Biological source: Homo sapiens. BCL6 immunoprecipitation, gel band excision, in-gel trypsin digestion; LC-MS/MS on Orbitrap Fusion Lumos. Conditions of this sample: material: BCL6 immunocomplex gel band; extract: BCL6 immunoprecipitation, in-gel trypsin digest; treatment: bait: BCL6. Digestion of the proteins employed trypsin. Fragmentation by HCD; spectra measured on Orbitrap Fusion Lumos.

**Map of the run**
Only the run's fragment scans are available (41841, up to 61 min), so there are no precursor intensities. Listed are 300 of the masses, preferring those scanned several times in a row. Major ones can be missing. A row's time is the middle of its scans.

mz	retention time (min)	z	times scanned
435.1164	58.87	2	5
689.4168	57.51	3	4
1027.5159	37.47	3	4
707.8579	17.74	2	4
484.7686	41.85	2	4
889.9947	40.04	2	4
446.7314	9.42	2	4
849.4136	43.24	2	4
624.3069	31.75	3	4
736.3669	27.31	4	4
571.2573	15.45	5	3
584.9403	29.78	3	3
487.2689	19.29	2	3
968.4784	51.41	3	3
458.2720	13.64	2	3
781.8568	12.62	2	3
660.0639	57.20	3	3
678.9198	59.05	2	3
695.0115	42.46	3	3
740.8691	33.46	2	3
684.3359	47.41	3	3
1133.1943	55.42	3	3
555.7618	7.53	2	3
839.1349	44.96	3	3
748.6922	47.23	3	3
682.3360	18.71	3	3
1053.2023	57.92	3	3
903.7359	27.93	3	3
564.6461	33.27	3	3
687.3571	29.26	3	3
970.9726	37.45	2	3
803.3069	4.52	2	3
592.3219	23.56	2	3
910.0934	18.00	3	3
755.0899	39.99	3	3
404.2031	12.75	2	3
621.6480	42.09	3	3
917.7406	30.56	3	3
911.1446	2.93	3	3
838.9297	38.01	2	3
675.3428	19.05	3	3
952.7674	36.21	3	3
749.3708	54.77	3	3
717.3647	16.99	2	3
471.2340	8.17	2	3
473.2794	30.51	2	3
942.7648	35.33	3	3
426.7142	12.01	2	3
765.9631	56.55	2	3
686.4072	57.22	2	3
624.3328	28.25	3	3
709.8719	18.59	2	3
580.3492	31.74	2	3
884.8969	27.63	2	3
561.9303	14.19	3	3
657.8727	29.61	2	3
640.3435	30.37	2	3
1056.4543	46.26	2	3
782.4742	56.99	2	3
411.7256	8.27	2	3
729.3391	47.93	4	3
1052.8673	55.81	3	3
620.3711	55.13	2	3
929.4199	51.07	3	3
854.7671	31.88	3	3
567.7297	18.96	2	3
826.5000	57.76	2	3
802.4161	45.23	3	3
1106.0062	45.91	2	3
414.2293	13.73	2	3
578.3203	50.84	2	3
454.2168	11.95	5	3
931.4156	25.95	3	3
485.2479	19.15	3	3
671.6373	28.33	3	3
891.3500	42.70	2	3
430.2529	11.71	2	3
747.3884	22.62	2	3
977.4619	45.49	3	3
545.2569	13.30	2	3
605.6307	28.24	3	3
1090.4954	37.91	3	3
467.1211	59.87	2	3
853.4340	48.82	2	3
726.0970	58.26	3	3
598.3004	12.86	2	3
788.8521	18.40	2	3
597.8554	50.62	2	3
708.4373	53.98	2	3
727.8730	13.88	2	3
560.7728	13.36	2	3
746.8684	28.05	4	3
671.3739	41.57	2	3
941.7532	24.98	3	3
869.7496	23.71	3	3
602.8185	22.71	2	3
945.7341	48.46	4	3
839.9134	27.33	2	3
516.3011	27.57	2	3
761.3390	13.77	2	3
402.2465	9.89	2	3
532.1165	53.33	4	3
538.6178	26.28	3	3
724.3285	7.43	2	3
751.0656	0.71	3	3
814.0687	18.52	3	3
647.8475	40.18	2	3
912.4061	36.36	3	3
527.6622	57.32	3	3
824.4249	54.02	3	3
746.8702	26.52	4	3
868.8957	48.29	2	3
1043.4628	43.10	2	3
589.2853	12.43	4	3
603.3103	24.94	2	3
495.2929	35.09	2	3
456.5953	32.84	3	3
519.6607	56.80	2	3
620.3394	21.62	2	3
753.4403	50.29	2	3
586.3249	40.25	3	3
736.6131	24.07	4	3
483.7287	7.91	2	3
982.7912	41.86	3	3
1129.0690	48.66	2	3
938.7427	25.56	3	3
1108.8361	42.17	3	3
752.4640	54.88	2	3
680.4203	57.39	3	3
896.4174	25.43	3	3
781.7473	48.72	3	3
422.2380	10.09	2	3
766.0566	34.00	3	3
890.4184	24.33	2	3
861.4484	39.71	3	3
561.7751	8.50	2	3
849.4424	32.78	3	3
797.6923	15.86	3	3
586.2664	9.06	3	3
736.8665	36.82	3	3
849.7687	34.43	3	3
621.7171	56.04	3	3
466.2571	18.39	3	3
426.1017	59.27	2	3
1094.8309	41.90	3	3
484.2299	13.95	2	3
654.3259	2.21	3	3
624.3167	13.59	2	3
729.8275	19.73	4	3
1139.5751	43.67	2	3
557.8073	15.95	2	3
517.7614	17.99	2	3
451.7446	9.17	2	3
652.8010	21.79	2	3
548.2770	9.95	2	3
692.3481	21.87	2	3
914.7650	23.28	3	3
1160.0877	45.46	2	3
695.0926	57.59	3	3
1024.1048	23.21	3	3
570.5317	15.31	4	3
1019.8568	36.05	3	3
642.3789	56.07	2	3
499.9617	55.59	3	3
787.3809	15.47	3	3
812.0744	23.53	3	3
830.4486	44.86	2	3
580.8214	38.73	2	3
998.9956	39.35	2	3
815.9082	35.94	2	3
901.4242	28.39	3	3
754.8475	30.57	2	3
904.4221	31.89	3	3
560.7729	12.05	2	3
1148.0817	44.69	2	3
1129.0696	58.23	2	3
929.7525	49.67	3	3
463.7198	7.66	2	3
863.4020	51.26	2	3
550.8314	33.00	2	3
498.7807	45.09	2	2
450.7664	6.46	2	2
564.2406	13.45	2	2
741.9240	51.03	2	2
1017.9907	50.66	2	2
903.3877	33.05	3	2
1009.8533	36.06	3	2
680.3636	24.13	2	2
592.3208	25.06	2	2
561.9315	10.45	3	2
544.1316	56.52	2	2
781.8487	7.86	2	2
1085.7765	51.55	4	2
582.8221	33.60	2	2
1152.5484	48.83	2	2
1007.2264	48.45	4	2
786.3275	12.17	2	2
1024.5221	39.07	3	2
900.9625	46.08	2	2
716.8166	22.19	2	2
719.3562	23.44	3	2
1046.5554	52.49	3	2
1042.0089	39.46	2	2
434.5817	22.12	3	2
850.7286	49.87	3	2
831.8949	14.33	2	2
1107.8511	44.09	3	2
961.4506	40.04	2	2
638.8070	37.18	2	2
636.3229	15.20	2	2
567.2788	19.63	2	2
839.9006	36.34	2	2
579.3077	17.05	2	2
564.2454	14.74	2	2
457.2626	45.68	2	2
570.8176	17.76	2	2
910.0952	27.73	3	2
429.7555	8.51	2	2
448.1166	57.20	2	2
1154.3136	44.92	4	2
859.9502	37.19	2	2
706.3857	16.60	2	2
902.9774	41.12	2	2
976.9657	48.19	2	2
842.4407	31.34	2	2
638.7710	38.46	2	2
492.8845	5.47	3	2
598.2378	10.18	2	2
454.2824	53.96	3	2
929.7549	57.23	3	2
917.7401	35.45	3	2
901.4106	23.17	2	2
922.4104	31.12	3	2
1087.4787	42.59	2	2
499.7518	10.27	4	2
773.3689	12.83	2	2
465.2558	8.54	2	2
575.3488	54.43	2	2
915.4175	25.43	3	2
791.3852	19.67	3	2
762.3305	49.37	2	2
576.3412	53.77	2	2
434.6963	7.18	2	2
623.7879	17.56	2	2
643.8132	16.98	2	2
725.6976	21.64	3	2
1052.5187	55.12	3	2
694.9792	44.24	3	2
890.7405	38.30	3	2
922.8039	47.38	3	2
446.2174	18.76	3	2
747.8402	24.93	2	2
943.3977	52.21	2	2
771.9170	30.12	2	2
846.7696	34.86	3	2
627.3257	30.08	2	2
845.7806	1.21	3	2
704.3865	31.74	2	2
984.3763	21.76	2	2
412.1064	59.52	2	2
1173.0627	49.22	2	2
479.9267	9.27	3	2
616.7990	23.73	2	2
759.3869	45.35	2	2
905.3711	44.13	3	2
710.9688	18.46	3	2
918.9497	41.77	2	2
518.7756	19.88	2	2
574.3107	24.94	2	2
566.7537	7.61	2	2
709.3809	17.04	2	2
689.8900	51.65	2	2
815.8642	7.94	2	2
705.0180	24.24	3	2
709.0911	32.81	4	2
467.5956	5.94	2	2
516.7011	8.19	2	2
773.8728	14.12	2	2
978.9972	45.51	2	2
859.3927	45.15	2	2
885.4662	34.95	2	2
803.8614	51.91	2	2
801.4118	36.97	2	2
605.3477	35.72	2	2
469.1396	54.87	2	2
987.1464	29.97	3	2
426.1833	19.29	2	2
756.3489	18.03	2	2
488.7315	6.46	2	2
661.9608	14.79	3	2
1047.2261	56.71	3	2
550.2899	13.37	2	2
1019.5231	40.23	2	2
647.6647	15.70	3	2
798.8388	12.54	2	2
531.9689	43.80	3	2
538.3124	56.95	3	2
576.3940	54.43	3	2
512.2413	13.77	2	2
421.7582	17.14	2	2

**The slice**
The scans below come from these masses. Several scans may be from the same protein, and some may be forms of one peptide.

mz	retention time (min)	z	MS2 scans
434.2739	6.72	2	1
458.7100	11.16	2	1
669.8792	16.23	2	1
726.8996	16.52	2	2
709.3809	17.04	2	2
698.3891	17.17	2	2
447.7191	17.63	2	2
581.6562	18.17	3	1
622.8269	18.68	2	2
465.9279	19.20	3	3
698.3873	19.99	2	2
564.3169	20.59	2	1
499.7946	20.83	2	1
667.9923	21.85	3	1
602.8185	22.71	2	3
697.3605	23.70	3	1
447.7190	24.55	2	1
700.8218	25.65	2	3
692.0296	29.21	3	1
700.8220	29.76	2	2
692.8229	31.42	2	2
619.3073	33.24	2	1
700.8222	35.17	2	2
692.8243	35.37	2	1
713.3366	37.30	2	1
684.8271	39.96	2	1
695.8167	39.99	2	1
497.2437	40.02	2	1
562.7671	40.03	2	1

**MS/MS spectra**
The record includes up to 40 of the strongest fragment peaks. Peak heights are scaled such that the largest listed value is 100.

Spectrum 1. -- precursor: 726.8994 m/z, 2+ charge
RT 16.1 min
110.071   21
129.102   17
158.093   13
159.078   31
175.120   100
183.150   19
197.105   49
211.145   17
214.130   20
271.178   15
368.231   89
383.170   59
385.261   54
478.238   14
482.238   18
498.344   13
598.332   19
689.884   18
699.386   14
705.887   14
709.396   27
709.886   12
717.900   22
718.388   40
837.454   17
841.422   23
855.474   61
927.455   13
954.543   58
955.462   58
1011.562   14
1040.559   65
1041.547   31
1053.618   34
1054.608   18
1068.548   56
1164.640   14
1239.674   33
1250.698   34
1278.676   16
Best match: GRE(+57.02)VVENNLPLR
Match confidence: 0.90
Annotation: 158.093: y1-NH3, 175.120: y1, 183.150: int(LP-CO), 197.105: b2-NH3, 211.145: int(LP), 214.130: b2, 271.178: y2-NH3, 368.231: y3-NH3, 383.170: b3-NH3, 385.261: y3, 478.238: b8(2+), 482.238: b4-NH3, 498.344: y4, 598.332: b5, 689.884: y11-NH3(2+), 709.396: y6-NH3, 717.900: p-H2O(2+), 718.388: p-NH3(2+), 837.454: y7-H2O, 841.422: b7, 855.474: y7, 954.543: y8, 955.462: b8, 1040.559: a9, 1053.618: y9, 1068.548: b9, 1239.674: y10, 1250.698: a11, 1278.676: b11

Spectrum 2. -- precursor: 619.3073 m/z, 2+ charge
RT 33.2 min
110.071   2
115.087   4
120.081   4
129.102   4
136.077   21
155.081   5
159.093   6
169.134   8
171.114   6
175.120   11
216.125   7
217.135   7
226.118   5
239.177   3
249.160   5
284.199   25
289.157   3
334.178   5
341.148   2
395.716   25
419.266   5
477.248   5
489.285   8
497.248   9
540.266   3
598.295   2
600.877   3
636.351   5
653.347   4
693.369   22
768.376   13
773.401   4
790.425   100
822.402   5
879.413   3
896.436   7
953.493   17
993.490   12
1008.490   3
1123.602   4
Best match: LMPQDIMAYR
Match confidence: 0.99
Annotation: 136.077: imm Y, 175.120: y1, 217.135: a2, 341.148: int(PQD), 497.248: y8(2+), 540.266: y4, 653.347: y5, 768.376: y6, 879.413: y7-NH3, 896.436: y7, 993.490: y8

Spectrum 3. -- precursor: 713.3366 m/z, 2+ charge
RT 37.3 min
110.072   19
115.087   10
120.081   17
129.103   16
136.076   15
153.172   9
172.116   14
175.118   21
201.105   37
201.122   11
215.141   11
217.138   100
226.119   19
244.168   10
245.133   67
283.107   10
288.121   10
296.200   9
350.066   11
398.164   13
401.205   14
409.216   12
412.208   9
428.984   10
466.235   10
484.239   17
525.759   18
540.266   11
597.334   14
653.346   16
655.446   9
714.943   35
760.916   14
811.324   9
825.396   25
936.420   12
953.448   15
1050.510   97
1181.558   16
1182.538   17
Compared with scan 2, the neutral mass is about 188.06 Da heavier. Shared peaks include that scan's y1, y4 and y5. Shifted by that mass: that scan's y8 to 1181.558 (y9 here).
Best match: MLMPQD(+57.02)IMAYR
Match confidence: 0.90
Annotation: 136.076: imm Y, 175.118: y1, 217.138: a2, 226.119: int(PQ), 245.133: b2, 409.216: y3, 525.759: y8(2+), 540.266: y4, 653.346: y5, 825.396: y6, 936.420: y7-NH3, 953.448: y7, 1050.510: y8, 1181.558: y9

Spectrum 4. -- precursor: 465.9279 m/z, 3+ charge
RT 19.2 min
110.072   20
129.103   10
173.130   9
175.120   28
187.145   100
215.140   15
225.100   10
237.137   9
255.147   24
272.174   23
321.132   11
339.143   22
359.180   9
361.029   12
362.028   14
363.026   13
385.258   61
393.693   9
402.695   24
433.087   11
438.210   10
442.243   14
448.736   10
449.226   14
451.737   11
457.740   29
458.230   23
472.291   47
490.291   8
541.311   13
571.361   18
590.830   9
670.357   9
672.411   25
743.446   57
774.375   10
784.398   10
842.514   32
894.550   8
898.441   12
Relative to scan 1, the neutral mass is about 57.02 Da lighter. Shared peaks include scan 1's y1 and y3. Moved by the same mass: scan 1's b5 to 541.311, b7 to 784.398, b8 to 898.441.
Best match: GREVVENNLPLR
Match confidence: 0.98
Annotation: 175.120: y1, 385.258: y3, 442.243: b4, 541.311: b5, 670.357: b6, 784.398: b7, 898.441: b8

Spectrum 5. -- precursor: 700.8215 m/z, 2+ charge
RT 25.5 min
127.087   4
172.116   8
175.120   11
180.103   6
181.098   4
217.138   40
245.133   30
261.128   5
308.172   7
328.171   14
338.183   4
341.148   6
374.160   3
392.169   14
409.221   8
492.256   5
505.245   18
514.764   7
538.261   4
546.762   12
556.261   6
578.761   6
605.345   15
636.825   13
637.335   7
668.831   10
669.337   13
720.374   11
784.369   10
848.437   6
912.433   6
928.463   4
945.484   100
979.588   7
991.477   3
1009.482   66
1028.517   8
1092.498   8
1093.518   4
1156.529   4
Compared with scan 3, the neutral mass is about 25.03 Da lighter. Shared peaks include scan 3's b2, y1 and y3. Shifted by that mass: scan 3's y9 to 1156.529.
Best match: MLM(+15.99)PQDIM(+15.99)AYR
Match confidence: 0.99
Annotation: 175.120: y1, 217.138: a2, 245.133: b2, 261.128: int(LM(+15.99)), 328.171: b3-CH4SO, 338.183: y2, 341.148: int(PQD), 374.160: b3-H2O, 392.169: b3, 409.221: y3, 492.256: y4-CH4SO, 505.245: y8(2+), 546.762: y9-CH4SO(2+), 556.261: y4, 578.761: y9(2+), 605.345: y5-CH4SO, 668.831: p-CH4SO(2+), 669.337: y5, 720.374: y6-CH4SO, 784.369: y6, 912.433: y7, 945.484: y8-CH4SO, 991.477: y8-H2O, 1009.482: y8, 1156.529: y9

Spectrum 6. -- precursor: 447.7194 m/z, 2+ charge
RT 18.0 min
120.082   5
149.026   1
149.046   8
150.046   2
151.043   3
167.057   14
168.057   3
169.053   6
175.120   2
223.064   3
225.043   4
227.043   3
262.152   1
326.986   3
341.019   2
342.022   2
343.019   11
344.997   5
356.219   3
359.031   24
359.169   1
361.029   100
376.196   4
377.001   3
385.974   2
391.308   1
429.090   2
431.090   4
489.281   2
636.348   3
Best match: EEFLNSR
Match confidence: 0.90
Annotation: 120.082: imm F, 175.120: y1, 262.152: y2, 359.169: y3-NH3, 376.196: y3, 489.281: y4, 636.348: y5

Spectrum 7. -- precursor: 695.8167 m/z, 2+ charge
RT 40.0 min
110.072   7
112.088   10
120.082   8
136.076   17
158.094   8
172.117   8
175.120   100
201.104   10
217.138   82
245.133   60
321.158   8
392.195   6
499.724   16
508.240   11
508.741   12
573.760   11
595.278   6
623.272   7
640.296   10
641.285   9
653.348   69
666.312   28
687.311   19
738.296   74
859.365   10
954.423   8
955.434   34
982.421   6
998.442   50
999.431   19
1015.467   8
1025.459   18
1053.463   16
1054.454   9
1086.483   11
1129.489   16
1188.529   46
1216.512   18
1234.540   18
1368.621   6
Against scan 3, this peptide measures about 35.04 Da lighter. Recurring here: scan 3's b2, y1 and y5. Shifted by that mass, divided by the ion's charge: that scan's y8 to 1015.467, y8(2+) to 508.240.
Best match: MLMPQDIMAYR and a sodium ion in place of a proton (+21.982 Da), position not fixed by the fragments
Match confidence: 0.90
Annotation: 112.088: imm R-NH3, 136.076: imm Y, 158.094: y1-NH3, 175.120: y1, 217.138: a2, 245.133: b2, 321.158: y2-NH3, 392.195: y3-NH3, 499.724: y8-NH3(2+), 508.240: y8(2+), 508.741: y8(2+)+i, 573.760: y9(2+), 653.348: y5, 687.311: p-NH3(2+), 738.296: b6, 954.423: a8, 982.421: b8, 998.442: y8-NH3, 1015.467: y8, 1025.459: a9, 1053.463: b9, 1129.489: y9-NH3, 1188.529: a10, 1216.512: b10

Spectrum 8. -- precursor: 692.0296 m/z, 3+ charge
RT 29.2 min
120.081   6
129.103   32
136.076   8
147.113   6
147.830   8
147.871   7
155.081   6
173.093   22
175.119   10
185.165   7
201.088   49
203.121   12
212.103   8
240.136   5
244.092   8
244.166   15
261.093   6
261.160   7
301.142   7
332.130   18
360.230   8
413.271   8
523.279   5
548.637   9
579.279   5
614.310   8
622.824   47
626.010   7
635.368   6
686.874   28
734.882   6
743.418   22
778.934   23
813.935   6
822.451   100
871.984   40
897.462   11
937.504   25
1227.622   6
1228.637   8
Best match: AEMVSAIKPPREEFLNSR
Match confidence: 0.90
Annotation: 120.081: imm F, 173.093: a2, 175.119: y1, 201.088: b2, 261.093: int(EM), 261.160: int(FL), 332.130: b3, 614.310: y10-NH3(2+), 622.824: y10(2+), 686.874: y11(2+), 743.418: y12(2+), 778.934: y13(2+), 813.935: y14-NH3(2+), 822.451: y14(2+), 871.984: y15(2+), 937.504: y16(2+), 1227.622: y10-NH3

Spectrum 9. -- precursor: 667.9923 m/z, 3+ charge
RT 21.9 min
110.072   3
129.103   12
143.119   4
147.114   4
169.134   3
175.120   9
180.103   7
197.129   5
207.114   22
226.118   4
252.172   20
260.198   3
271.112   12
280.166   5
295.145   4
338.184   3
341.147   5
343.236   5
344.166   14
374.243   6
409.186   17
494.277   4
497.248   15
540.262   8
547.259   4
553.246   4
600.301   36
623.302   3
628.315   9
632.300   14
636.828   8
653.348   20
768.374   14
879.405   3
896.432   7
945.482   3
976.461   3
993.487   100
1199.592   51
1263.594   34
Compared with scan 3, the neutral mass is about 576.30 Da heavier. Shared peaks include scan 3's y1, y4 and y5.
Best match: FLNSRM(+15.99)LMPQDIMAYR
Match confidence: 0.60
Also possible: FLNSRMLM(+15.99)PQDIMAYR (0.30)
The fragments leave the site open.
Annotation (first sequence): 175.120: y1, 338.184: y2, 341.147: int(PQD), 497.248: y8(2+), 540.262: y4, 653.348: y5, 768.374: y6, 879.405: y7-NH3, 896.432: y7, 976.461: y8-NH3, 993.487: y8

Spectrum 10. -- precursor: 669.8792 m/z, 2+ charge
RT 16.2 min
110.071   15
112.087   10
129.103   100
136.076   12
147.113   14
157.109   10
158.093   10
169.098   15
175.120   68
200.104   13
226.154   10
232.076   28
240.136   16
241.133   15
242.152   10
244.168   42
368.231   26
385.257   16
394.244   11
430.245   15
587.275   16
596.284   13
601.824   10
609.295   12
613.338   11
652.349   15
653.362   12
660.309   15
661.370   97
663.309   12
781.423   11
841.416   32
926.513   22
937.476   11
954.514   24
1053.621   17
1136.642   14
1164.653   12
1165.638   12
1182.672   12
Against scan 4, this peptide measures about 57.02 Da lighter. Shared peaks include scan 4's y1 and y3. Shifted by that mass: scan 4's b6 to 613.338 (b5 here), b8 to 841.416 (b7 here).
Best match: REVVENNLPLR
Match confidence: 0.99
Annotation: 112.087: imm R-NH3, 157.109: y1-H2O, 158.093: y1-NH3, 175.120: y1, 368.231: y3-NH3, 385.257: y3, 613.338: b5, 661.370: p-NH3(2+), 841.416: b7, 926.513: a8, 937.476: b8-NH3, 954.514: b8, 1053.621: y9, 1164.653: b10, 1165.638: y10-NH3, 1182.672: y10

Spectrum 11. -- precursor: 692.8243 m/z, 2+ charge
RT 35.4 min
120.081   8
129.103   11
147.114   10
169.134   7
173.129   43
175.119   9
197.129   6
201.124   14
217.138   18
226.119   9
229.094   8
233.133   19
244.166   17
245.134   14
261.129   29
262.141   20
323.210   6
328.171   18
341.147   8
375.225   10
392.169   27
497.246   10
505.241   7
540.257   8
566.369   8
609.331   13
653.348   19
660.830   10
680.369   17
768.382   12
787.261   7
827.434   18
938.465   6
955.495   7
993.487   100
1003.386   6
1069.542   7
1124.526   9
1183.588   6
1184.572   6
Against scan 5, the neutral mass is about 15.99 Da lighter. Recurring here: that scan's b3 and y1. Moved by the same mass, divided by the ion's charge: that scan's y4 to 540.257, y5 to 653.348, y6 to 768.382, y8 to 993.487, y8(2+) to 497.246.
Best match: M(+15.99)LMPQDIMAYR
Match confidence: 0.90
Also possible: MLM(+15.99)PQDIMAYR (0.05)
The fragments leave the site open.
Annotation (first sequence): 175.119: y1, 197.129: b2-CH4SO, 217.138: int(LM-CO), 226.119: int(PQ), 233.133: a2, 245.134: int(LM), 261.129: b2, 328.171: b3-CH4SO, 341.147: int(PQD), 392.169: b3, 497.246: y8(2+), 540.257: y4, 653.348: y5, 660.830: p-CH4SO(2+), 768.382: y6, 993.487: y8, 1124.526: y9
Probable co-eluting peptide: SLNNQFASFIDK [z=2] - 147.114: y1, 201.124: b2, 262.141: y2, 375.225: y3, 609.331: y5, 680.369: y6, 827.434: y7, 955.495: y8, 1069.542: y9

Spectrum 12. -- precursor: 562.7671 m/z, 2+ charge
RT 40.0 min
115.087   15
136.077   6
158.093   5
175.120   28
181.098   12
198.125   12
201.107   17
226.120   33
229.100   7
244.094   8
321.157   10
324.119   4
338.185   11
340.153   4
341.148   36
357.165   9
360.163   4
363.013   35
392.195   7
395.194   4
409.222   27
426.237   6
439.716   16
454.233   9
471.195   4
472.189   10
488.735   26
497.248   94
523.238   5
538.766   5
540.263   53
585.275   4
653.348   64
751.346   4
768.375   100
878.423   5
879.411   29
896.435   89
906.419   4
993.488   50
Relative to scan 2, the neutral mass is about 113.08 Da lighter. Recurring here: scan 2's y1, y4, y5, y6, y7, y8 and y8(2+).
Best match: MPQDIMAYR
Match confidence: 0.99
Annotation: 136.077: imm Y, 158.093: y1-NH3, 175.120: y1, 198.125: int(PQ-CO), 201.107: a2, 226.120: int(PQ), 229.100: b2, 244.094: int(QD), 321.157: y2-NH3, 338.185: y2, 341.148: int(PQD), 357.165: b3, 360.163: int(DIM), 392.195: y3-NH3, 409.222: y3, 439.716: y7-H2O(2+), 454.233: int(PQDI), 472.189: b4, 488.735: y8-NH3(2+), 497.248: y8(2+), 523.238: y4-NH3, 540.263: y4, 585.275: b5, 653.348: y5, 751.346: y6-NH3, 768.375: y6, 878.423: y7-H2O, 879.411: y7-NH3, 896.435: y7, 993.488: y8

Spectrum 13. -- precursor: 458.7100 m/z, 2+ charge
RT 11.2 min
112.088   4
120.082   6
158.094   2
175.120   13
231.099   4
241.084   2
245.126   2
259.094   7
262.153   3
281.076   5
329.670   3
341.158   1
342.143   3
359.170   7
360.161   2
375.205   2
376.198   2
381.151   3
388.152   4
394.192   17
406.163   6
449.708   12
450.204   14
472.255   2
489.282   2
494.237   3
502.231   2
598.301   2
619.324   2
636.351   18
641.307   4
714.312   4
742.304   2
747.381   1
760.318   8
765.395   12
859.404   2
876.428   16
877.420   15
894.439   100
Compared with scan 6, the neutral mass is about 21.98 Da heavier. Recurring here: that scan's y1, y2, y3, y4 and y5.
Best match: EEFLNSR + a sodium ion in place of a proton (+21.982 Da) (site open)
Match confidence: 0.90
Annotation: 112.088: imm R-NH3, 120.082: imm F, 158.094: y1-NH3, 175.120: y1, 245.126: y2-NH3, 262.153: y2, 281.076: b2, 359.170: y3-NH3, 375.205: int(FLN), 376.198: y3, 449.708: p-H2O(2+), 450.204: p-NH3(2+), 472.255: y4-NH3, 489.282: y4, 619.324: y5-NH3, 636.351: y5, 714.312: a6, 742.304: b6, 747.381: y6-H2O, 765.395: y6

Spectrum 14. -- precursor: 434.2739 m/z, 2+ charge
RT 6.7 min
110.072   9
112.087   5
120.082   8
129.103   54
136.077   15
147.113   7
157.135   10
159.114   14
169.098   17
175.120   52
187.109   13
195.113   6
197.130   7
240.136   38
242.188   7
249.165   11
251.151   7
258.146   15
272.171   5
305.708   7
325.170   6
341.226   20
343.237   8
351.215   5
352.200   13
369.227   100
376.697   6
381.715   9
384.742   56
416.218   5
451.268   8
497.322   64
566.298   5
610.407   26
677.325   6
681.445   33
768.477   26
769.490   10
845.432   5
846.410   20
Best match: VSAIKPPR
Match confidence: 0.99
Annotation: 112.087: imm R-NH3, 159.114: a2, 169.098: b2-H2O, 175.120: y1, 187.109: b2, 195.113: int(PP), 240.136: b3-H2O, 242.188: int(IK), 249.165: y4(2+), 258.146: b3, 272.171: y2, 305.708: y5(2+), 341.226: y6(2+), 351.215: y3-H2O, 352.200: y3-NH3, 369.227: y3, 384.742: y7(2+), 497.322: y4, 610.407: y5, 681.445: y6, 768.477: y7

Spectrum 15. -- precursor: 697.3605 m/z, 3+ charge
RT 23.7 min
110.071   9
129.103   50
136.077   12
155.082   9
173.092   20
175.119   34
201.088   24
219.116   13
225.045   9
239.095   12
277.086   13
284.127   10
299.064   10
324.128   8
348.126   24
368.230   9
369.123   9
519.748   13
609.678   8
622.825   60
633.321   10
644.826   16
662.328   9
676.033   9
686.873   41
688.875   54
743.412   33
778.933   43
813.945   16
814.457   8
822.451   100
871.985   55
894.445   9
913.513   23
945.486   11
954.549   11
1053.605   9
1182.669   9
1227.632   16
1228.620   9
Compared with scan 8, the neutral mass is about 15.99 Da heavier. Recurring here: scan 8's b2, y1, y10(2+), y11(2+), y12(2+), y13(2+), y14(2+) and y15(2+). Shifted by that mass: that scan's b3 to 348.126.
Best match: AEM(+15.99)VSAIKPPREEFLNSR
Match confidence: 0.99
Annotation: 173.092: a2, 175.119: y1, 201.088: b2, 277.086: int(EM(+15.99)), 284.127: b3-CH4SO, 348.126: b3, 622.825: y10(2+), 676.033: p-CH4SO(3+), 686.873: y11(2+), 743.412: y12(2+), 778.933: y13(2+), 813.945: y14-NH3(2+), 822.451: y14(2+), 871.985: y15(2+), 894.445: y7

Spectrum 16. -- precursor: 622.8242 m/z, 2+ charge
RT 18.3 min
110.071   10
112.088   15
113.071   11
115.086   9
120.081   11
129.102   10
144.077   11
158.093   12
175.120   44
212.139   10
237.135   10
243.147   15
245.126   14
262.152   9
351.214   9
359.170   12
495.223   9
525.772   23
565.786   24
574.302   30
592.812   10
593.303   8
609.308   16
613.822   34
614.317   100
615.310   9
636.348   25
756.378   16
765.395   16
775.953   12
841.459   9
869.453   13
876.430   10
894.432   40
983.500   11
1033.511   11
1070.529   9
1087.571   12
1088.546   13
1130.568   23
Relative to scan 6, this peptide measures about 350.21 Da heavier. The peaks in common include scan 6's y1, y2 and y5.
Best match: PPREEFLNSR
Match confidence: 0.99
Annotation: 112.088: imm R-NH3, 120.081: imm F, 158.093: y1-NH3, 175.120: y1, 245.126: y2-NH3, 262.152: y2, 351.214: b3, 359.170: y3-NH3, 525.772: y8(2+), 565.786: y9-NH3(2+), 574.302: y9(2+), 609.308: b5, 613.822: p-H2O(2+), 614.317: p-NH3(2+), 636.348: y5, 756.378: b6, 765.395: y6, 841.459: a7, 869.453: b7, 876.430: y7-H2O, 894.432: y7, 983.500: b8, 1033.511: y8-NH3, 1070.529: b9, 1130.568: y9-NH3

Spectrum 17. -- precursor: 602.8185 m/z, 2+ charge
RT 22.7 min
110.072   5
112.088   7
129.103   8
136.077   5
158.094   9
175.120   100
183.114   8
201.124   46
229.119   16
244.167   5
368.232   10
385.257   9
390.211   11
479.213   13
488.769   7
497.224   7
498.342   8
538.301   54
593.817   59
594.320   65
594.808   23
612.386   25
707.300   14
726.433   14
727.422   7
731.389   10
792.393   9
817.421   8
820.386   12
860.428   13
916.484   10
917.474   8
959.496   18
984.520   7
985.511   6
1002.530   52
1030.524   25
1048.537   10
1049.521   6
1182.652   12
Relative to scan 10, this peptide measures about 134.12 Da lighter. Recurring here: scan 10's y1 and y3. Shifted by that mass: scan 10's b5 to 479.213 (b4 here), b7 to 707.300 (b6 here), b8 to 820.386 (b7 here), b10 to 1030.524 (b9 here).
Best match: EVVENNLPLR plus a sodium ion in place of a proton (+21.982 Da), site not determined
Match confidence: 0.90
Annotation: 112.088: imm R-NH3, 158.094: y1-NH3, 175.120: y1, 201.124: a2, 229.119: b2, 368.232: y3-NH3, 385.257: y3, 479.213: b4, 488.769: y8(2+), 498.342: y4, 538.301: y9(2+), 593.817: p-H2O(2+), 594.320: p-H2O(2+)+i, 612.386: y5, 707.300: b6, 726.433: y6, 792.393: a7, 820.386: b7, 860.428: y7-NH3, 959.496: y8-NH3, 1002.530: a9, 1030.524: b9

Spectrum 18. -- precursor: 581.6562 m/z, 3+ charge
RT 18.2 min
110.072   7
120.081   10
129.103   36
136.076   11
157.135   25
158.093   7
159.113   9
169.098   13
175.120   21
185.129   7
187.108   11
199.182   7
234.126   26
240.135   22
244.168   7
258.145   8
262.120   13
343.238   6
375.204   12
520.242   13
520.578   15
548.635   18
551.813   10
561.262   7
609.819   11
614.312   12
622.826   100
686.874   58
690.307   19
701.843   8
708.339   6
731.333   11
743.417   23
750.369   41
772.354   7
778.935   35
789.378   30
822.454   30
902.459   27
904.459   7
Compared with scan 8, the neutral mass is about 331.12 Da lighter. Recurring here: that scan's y1, y10(2+), y11(2+), y12(2+), y13(2+) and y14(2+).
Best match: VSAIKPPREEFLNSR
Match confidence: 0.90
Annotation: 120.081: imm F, 157.135: int(AI-CO), 158.093: y1-NH3, 159.113: a2, 169.098: b2-H2O, 175.120: y1, 185.129: int(AI), 187.108: b2, 240.135: b3-H2O, 258.145: b3, 375.204: int(FLN), 548.635: y14(3+), 614.312: y10-NH3(2+), 622.826: y10(2+), 686.874: y11(2+), 743.417: y12(2+), 778.935: y13(2+), 822.454: y14(2+)

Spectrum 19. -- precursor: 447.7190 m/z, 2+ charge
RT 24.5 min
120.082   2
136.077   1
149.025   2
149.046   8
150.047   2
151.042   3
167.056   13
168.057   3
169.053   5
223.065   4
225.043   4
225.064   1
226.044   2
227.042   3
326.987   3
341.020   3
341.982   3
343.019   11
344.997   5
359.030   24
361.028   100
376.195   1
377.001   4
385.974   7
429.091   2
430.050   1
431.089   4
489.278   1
Best match: EEFLNSR
Match confidence: 0.90
Annotation: 120.082: imm F, 376.195: y3, 489.278: y4

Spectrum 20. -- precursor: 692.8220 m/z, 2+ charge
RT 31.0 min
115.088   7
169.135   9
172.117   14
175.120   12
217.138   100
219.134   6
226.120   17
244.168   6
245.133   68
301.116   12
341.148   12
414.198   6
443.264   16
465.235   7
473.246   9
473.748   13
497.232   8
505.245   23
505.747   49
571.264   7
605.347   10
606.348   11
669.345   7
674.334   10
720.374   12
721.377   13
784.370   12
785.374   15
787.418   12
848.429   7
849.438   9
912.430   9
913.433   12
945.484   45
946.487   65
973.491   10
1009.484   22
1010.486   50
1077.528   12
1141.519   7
Relative to scan 5, the neutral mass is about 16.00 Da lighter. The peaks in common include scan 5's b2, y1, y5, y6, y7, y8 and y8(2+).
Best match: MLMPQDIM(+15.99)AYR
Match confidence: 0.99
Annotation: 175.120: y1, 217.138: a2, 245.133: b2, 341.148: int(PQD), 473.246: y8-CH4SO(2+), 505.245: y8(2+), 605.347: y5-CH4SO, 669.345: y5, 720.374: y6-CH4SO, 784.370: y6, 848.429: y7-CH4SO, 912.430: y7, 945.484: y8-CH4SO, 1009.484: y8

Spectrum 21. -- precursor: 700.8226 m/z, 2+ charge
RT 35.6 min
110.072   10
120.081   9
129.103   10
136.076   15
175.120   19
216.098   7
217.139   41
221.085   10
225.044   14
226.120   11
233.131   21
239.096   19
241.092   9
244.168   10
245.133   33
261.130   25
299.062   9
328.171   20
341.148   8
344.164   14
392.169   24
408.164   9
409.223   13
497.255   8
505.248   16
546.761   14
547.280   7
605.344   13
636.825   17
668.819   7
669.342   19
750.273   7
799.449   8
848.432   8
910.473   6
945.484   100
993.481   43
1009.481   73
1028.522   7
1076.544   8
Same precursor as scan 5, but 10 min later. Recurring here: that scan's b2, b3, y1, y3, y5, y8 and y8(2+).
Best match: MLM(+15.99)PQDIM(+15.99)AYR
Match confidence: 0.65
Also possible: M(+15.99)LMPQDIM(+15.99)AYR (0.35)
The fragments leave the site open.
Annotation (first sequence): 136.076: imm Y, 175.120: y1, 217.139: a2, 245.133: b2, 328.171: b3-CH4SO, 341.148: int(PQD), 392.169: b3, 409.223: y3, 505.248: y8(2+), 605.344: y5-CH4SO, 669.342: y5, 848.432: y7-CH4SO, 945.484: y8-CH4SO, 1009.481: y8

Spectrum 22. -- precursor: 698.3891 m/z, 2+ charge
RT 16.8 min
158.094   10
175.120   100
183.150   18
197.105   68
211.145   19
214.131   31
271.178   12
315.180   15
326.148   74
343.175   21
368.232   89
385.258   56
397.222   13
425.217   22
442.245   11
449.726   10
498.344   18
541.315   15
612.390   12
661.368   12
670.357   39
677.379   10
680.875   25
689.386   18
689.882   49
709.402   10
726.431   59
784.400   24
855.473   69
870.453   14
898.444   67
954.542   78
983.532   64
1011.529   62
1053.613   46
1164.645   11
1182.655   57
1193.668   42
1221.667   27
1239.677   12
Same neutral mass as scan 4, in a different charge state, but 2 min earlier. Recurring here: scan 4's b4, b5, b6, b7, b8, y1 and y3.
Best match: GREVVENNLPLR
Match confidence: 0.99
Annotation: 158.094: y1-NH3, 175.120: y1, 183.150: int(LP-CO), 197.105: b2-NH3, 211.145: int(LP), 214.131: b2, 271.178: y2-NH3, 315.180: a3, 326.148: b3-NH3, 343.175: b3, 368.232: y3-NH3, 385.258: y3, 425.217: b4-NH3, 442.245: b4, 449.726: b8(2+), 498.344: y4, 541.315: b5, 612.390: y5, 661.368: y11-NH3(2+), 670.357: b6, 689.386: p-H2O(2+), 689.882: p-NH3(2+), 709.402: y6-NH3, 726.431: y6, 784.400: b7, 855.473: y7, 870.453: a8, 898.444: b8, 954.542: y8, 983.532: a9, 1011.529: b9, 1053.613: y9, 1164.645: y10-H2O, 1182.655: y10, 1193.668: a11, 1221.667: b11

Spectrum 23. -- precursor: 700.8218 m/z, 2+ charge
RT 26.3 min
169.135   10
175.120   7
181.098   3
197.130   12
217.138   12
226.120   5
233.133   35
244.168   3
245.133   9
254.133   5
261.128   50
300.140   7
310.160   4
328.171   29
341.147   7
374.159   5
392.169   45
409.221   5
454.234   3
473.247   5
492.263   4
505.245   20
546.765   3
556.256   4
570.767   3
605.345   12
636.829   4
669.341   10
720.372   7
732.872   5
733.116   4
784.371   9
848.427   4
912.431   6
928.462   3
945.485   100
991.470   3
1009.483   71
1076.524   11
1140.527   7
Same precursor as scan 5. A modification may sit on another residue here, which would move the fragments between the two sites. Shared peaks include that scan's y1, y3, y4, y5, y6, y7, y8 and y8(2+).
Best match: M(+15.99)LMPQDIM(+15.99)AYR
Match confidence: 0.99
Annotation: 175.120: y1, 197.130: b2-CH4SO, 217.138: int(LM-CO), 226.120: int(PQ), 233.133: a2, 245.133: int(LM), 261.128: b2, 328.171: b3-CH4SO, 341.147: int(PQD), 374.159: b3-H2O, 392.169: b3, 409.221: y3, 454.234: int(PQDI), 473.247: y8-CH4SO(2+), 492.263: y4-CH4SO, 505.245: y8(2+), 556.256: y4, 570.767: y9(2+), 605.345: y5-CH4SO, 669.341: y5, 720.372: y6-CH4SO, 784.371: y6, 848.427: y7-CH4SO, 912.431: y7, 945.485: y8-CH4SO, 991.470: y8-H2O, 1009.483: y8, 1076.524: y9-CH4SO, 1140.527: y9

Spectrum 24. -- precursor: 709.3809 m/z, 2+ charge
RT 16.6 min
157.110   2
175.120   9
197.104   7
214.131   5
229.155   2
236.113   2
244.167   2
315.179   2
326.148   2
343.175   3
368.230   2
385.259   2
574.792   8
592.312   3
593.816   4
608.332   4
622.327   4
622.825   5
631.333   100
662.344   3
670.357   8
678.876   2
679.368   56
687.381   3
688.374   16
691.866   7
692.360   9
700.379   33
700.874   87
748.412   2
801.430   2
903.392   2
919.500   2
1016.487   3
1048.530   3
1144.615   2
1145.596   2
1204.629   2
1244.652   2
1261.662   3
Best match: not identified

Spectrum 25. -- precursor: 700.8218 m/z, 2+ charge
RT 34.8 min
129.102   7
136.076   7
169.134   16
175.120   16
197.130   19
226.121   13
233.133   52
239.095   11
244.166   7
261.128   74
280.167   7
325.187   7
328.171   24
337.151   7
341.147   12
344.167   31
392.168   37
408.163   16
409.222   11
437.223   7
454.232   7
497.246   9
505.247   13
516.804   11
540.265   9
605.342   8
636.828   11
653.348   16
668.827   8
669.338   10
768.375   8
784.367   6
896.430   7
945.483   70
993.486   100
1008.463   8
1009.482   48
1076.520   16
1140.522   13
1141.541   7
The same precursor as scan 23, but 9 min later. A modification may sit on another residue here, which would move the fragments between the two sites. Recurring here: that scan's b2, y1, y3 and y9.
Best match: M(+15.99)LM(+15.99)PQDIMAYR
Match confidence: 0.98
Annotation: 136.076: imm Y, 175.120: y1, 197.130: b2-CH4SO, 226.121: int(PQ), 233.133: a2, 261.128: b2, 341.147: int(PQD), 344.167: b3-CH4SO, 408.163: b3, 409.222: y3, 454.232: int(PQDI), 497.246: y8(2+), 540.265: y4, 653.348: y5, 668.827: p-CH4SO(2+), 768.375: y6, 896.430: y7, 993.486: y8, 1076.520: y9-CH4SO, 1140.522: y9

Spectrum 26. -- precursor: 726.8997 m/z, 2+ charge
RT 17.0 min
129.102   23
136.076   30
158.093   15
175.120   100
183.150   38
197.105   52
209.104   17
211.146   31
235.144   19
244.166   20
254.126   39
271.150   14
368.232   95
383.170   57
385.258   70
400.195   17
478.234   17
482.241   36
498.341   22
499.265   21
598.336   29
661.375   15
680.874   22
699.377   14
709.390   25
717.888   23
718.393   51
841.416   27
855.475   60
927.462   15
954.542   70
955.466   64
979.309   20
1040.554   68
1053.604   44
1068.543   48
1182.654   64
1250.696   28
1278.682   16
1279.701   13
The same precursor as scan 1. A modification may sit on another residue here, which would move the fragments between the two sites. The peaks in common include that scan's b9, b11, y1, y3, y4, y7, y8 and y9.
Best match: (+57.02)-GREVVENNLPLR
Match confidence: 0.75
Annotation: 158.093: y1-NH3, 175.120: y1, 183.150: int(LP-CO), 211.146: int(LP), 254.126: b2-NH3, 271.150: b2, 368.232: y3-NH3, 383.170: b3-NH3, 385.258: y3, 400.195: b3, 478.234: b8(2+), 482.241: b4-NH3, 498.341: y4, 499.265: b4, 598.336: b5, 661.375: y11-NH3(2+), 717.888: p-H2O(2+), 718.393: p-NH3(2+), 841.416: b7, 855.475: y7, 927.462: a8, 954.542: y8, 955.466: b8, 1040.554: a9, 1053.604: y9, 1068.543: b9, 1182.654: y10, 1250.696: a11, 1278.682: b11

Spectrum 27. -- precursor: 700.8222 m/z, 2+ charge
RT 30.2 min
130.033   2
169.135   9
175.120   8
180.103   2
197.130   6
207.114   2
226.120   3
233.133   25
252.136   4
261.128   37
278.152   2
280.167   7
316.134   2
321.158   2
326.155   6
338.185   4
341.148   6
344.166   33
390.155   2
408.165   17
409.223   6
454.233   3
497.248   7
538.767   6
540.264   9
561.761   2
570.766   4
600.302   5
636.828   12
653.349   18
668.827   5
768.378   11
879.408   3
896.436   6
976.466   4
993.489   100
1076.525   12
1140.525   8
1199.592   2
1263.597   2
The same precursor as scan 23, but 4 min later. A modification may sit on another residue here, which would move the fragments between the two sites. The peaks in common include that scan's b2, y1, y3, y9 and y9(2+).
Best match: M(+15.99)LM(+15.99)PQDIMAYR
Match confidence: 0.99
Annotation: 175.120: y1, 197.130: b2-CH4SO, 226.120: int(PQ), 233.133: a2, 261.128: b2, 321.158: y2-NH3, 338.185: y2, 341.148: int(PQD), 344.166: b3-CH4SO, 390.155: b3-H2O, 408.165: b3, 409.223: y3, 454.233: int(PQDI), 497.248: y8(2+), 538.767: y9-CH4SO(2+), 540.264: y4, 561.761: y9-H2O(2+), 570.766: y9(2+), 653.349: y5, 668.827: p-CH4SO(2+), 768.378: y6, 879.408: y7-NH3, 896.436: y7, 976.466: y8-NH3, 993.489: y8, 1076.525: y9-CH4SO, 1140.525: y9

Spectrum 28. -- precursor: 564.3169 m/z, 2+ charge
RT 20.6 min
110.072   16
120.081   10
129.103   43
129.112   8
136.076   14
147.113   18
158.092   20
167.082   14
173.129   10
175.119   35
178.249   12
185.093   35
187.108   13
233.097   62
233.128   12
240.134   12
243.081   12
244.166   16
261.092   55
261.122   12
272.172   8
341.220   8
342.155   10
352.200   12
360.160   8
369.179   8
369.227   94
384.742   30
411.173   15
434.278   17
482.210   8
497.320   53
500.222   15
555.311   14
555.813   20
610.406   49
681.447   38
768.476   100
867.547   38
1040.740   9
Relative to scan 14, the neutral mass is about 260.09 Da heavier. Recurring here: that scan's y2, y3, y4, y5, y6, y6(2+), y7 and y7(2+).
Best match: EMVSAIKPPR
Match confidence: 0.99
Annotation: 158.092: y1-NH3, 175.119: y1, 187.108: int(VS), 233.097: a2, 243.081: b2-H2O, 261.092: b2, 272.172: y2, 341.220: y6(2+), 352.200: y3-NH3, 360.160: b3, 369.227: y3, 384.742: y7(2+), 434.278: y8(2+), 497.320: y4, 500.222: b5-H2O, 555.311: p-H2O(2+), 555.813: p-NH3(2+), 610.406: y5, 681.447: y6, 768.476: y7, 867.547: y8

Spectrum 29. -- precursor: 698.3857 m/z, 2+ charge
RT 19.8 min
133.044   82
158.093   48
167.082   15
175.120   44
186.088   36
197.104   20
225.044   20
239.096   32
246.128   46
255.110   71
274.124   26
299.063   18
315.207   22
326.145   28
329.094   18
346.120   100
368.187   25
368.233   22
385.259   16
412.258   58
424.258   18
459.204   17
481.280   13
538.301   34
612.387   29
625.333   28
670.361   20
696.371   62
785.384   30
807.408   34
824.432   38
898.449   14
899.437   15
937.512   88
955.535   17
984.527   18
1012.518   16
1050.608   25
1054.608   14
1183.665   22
Same neutral mass as scan 4, in a different charge state. Recurring here: scan 4's b6, b8, y1 and y3.
Best match: GREVVENNLPLR
Match confidence: 0.90
Annotation: 158.093: y1-NH3, 175.120: y1, 197.104: b2-NH3, 326.145: b3-NH3, 368.233: y3-NH3, 385.259: y3, 612.387: y5, 670.361: b6, 898.449: b8, 937.512: y8-NH3

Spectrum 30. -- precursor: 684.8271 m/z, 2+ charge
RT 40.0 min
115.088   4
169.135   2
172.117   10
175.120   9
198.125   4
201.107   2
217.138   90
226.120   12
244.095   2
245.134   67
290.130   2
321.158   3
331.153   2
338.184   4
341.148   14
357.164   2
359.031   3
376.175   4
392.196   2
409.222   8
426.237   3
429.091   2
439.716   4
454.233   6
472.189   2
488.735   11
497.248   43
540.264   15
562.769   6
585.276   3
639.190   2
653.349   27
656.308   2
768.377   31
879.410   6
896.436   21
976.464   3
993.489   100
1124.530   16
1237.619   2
Compared with scan 3, this peptide measures about 57.02 Da lighter. The peaks in common include scan 3's b2, y1, y3, y4 and y5. Shifted by that mass, divided by the ion's charge: that scan's y6 to 768.377, y7 to 896.436, y8 to 993.489, y8(2+) to 497.248, y9 to 1124.530.
Best match: MLMPQDIMAYR
Match confidence: 0.99
Annotation: 175.120: y1, 198.125: int(PQ-CO), 217.138: a2, 226.120: int(PQ), 244.095: int(QD), 245.134: b2, 321.158: y2-NH3, 338.184: y2, 341.148: int(PQD), 357.164: int(MPQ), 376.175: b3, 392.196: y3-NH3, 409.222: y3, 439.716: y7-H2O(2+), 454.233: int(PQDI), 472.189: int(MPQD), 488.735: y8-NH3(2+), 497.248: y8(2+), 540.264: y4, 562.769: y9(2+), 585.276: int(PQDIM), 653.349: y5, 656.308: int(PQDIMA), 768.377: y6, 879.410: y7-NH3, 896.436: y7, 976.464: y8-NH3, 993.489: y8, 1124.530: y9, 1237.619: y10

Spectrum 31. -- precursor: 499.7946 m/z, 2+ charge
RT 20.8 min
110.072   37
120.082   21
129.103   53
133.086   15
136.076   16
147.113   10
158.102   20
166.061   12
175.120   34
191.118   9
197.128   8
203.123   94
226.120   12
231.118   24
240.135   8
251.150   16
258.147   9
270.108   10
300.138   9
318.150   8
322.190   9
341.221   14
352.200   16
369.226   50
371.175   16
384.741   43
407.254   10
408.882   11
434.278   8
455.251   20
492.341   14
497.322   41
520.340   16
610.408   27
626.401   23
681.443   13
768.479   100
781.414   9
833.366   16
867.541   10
Against scan 28, this peptide measures about 129.04 Da lighter. The peaks in common include scan 28's y4, y5, y6, y6(2+), y7, y7(2+), y8 and y8(2+). Shifted by that mass: scan 28's b3 to 231.118 (b2 here).
Best match: MVSAIKPPR
Match confidence: 0.99
Annotation: 175.120: y1, 203.123: a2, 231.118: b2, 240.135: int(VSA-H2O), 258.147: int(VSA), 300.138: b3-H2O, 318.150: b3, 341.221: y6(2+), 352.200: y3-NH3, 369.226: y3, 371.175: b4-H2O, 384.741: y7(2+), 434.278: y8(2+), 497.322: y4, 610.408: y5, 681.443: y6, 768.479: y7, 867.541: y8

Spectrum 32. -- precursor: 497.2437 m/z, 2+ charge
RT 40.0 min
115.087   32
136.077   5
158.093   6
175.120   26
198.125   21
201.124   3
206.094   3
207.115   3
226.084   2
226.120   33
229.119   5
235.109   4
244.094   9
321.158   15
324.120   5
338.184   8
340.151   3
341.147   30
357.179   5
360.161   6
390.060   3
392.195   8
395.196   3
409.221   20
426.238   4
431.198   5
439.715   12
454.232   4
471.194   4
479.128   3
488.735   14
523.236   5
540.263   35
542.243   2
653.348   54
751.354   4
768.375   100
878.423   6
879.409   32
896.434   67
Against scan 12, this peptide measures about 131.05 Da lighter. The peaks in common include that scan's y1, y2, y3, y4, y5, y6 and y7. Shifted by that mass: scan 12's b3 to 226.120 (b2 here), b4 to 341.147 (b3 here), b5 to 454.232 (b4 here).
Best match: PQDIMAYR
Match confidence: 0.99
Annotation: 136.077: imm Y, 158.093: y1-NH3, 175.120: y1, 198.125: a2, 201.124: int(DI-CO), 207.115: int(AY-CO), 226.120: b2, 229.119: int(DI), 235.109: int(AY), 244.094: int(QD), 321.158: y2-NH3, 324.120: b3-NH3, 338.184: y2, 341.147: b3, 357.179: int(QDI), 360.161: int(DIM), 392.195: y3-NH3, 409.221: y3, 426.238: a4, 431.198: int(DIMA), 439.715: y7-H2O(2+), 454.232: b4, 488.735: p-NH3(2+), 523.236: y4-NH3, 540.263: y4, 653.348: y5, 751.354: y6-NH3, 768.375: y6, 878.423: y7-H2O, 879.409: y7-NH3, 896.434: y7

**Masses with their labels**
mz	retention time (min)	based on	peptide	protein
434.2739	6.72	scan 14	VSAIKPPR	BCL6
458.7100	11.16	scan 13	EEFLNSR with a sodium ion in place of a proton (+21.982 Da) (unlocalised)	BCL6 (or a close relative)
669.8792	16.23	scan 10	REVVENNLPLR	BCL6
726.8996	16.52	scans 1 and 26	GRE(+57.02)VVENNLPLR	BCL6
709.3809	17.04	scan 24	no label	-
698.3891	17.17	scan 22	GREVVENNLPLR	BCL6
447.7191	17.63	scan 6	EEFLNSR	BCL6 (or a close relative)
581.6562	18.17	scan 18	VSAIKPPREEFLNSR	BCL6
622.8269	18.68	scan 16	PPREEFLNSR	BCL6
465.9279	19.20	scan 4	GREVVENNLPLR	BCL6
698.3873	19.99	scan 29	GREVVENNLPLR	BCL6
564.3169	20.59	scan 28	EMVSAIKPPR	BCL6
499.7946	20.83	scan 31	MVSAIKPPR	BCL6
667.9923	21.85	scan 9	FLNSRM(+15.99)LMPQDIMAYR (site uncertain)	BCL6
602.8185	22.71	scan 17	EVVENNLPLR with a sodium ion in place of a proton (+21.982 Da); the site is not settled	BCL6
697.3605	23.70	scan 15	AEM(+15.99)VSAIKPPREEFLNSR	BCL6
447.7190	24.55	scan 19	EEFLNSR	BCL6 (or a close relative)
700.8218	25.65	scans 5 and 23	M(+15.99)LMPQDIM(+15.99)AYR	BCL6
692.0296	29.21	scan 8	AEMVSAIKPPREEFLNSR	BCL6
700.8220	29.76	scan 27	M(+15.99)LM(+15.99)PQDIMAYR	BCL6
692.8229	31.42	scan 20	MLMPQDIM(+15.99)AYR	BCL6
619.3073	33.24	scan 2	LMPQDIMAYR	BCL6
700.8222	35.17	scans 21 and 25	M(+15.99)LM(+15.99)PQDIMAYR	BCL6
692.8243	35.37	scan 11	M(+15.99)LMPQDIMAYR (site uncertain)	BCL6
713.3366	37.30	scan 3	MLMPQD(+57.02)IMAYR	BCL6
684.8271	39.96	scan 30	MLMPQDIMAYR	BCL6
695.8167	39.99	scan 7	MLMPQDIMAYR and a sodium ion in place of a proton (+21.982 Da), position not fixed by the fragments	BCL6
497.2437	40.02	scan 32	PQDIMAYR	BCL6
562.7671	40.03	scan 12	MPQDIMAYR	BCL6

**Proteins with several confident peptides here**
- Scans 1, 2, 3, 4, 5, 6, 7, 8, 9, 10, 11, 12, 13, 14, 15, 16, 17, 18, 19, 20, 21, 22, 23, 25, 27, 28, 29, 30, 31 and 32: 15 peptides of B-cell lymphoma 6 protein (BCL6, P41182). These scans cover residues 130-170 of its 706 residues. 1 of the peptides could also come from a close relative. Scan 26 may belong here too.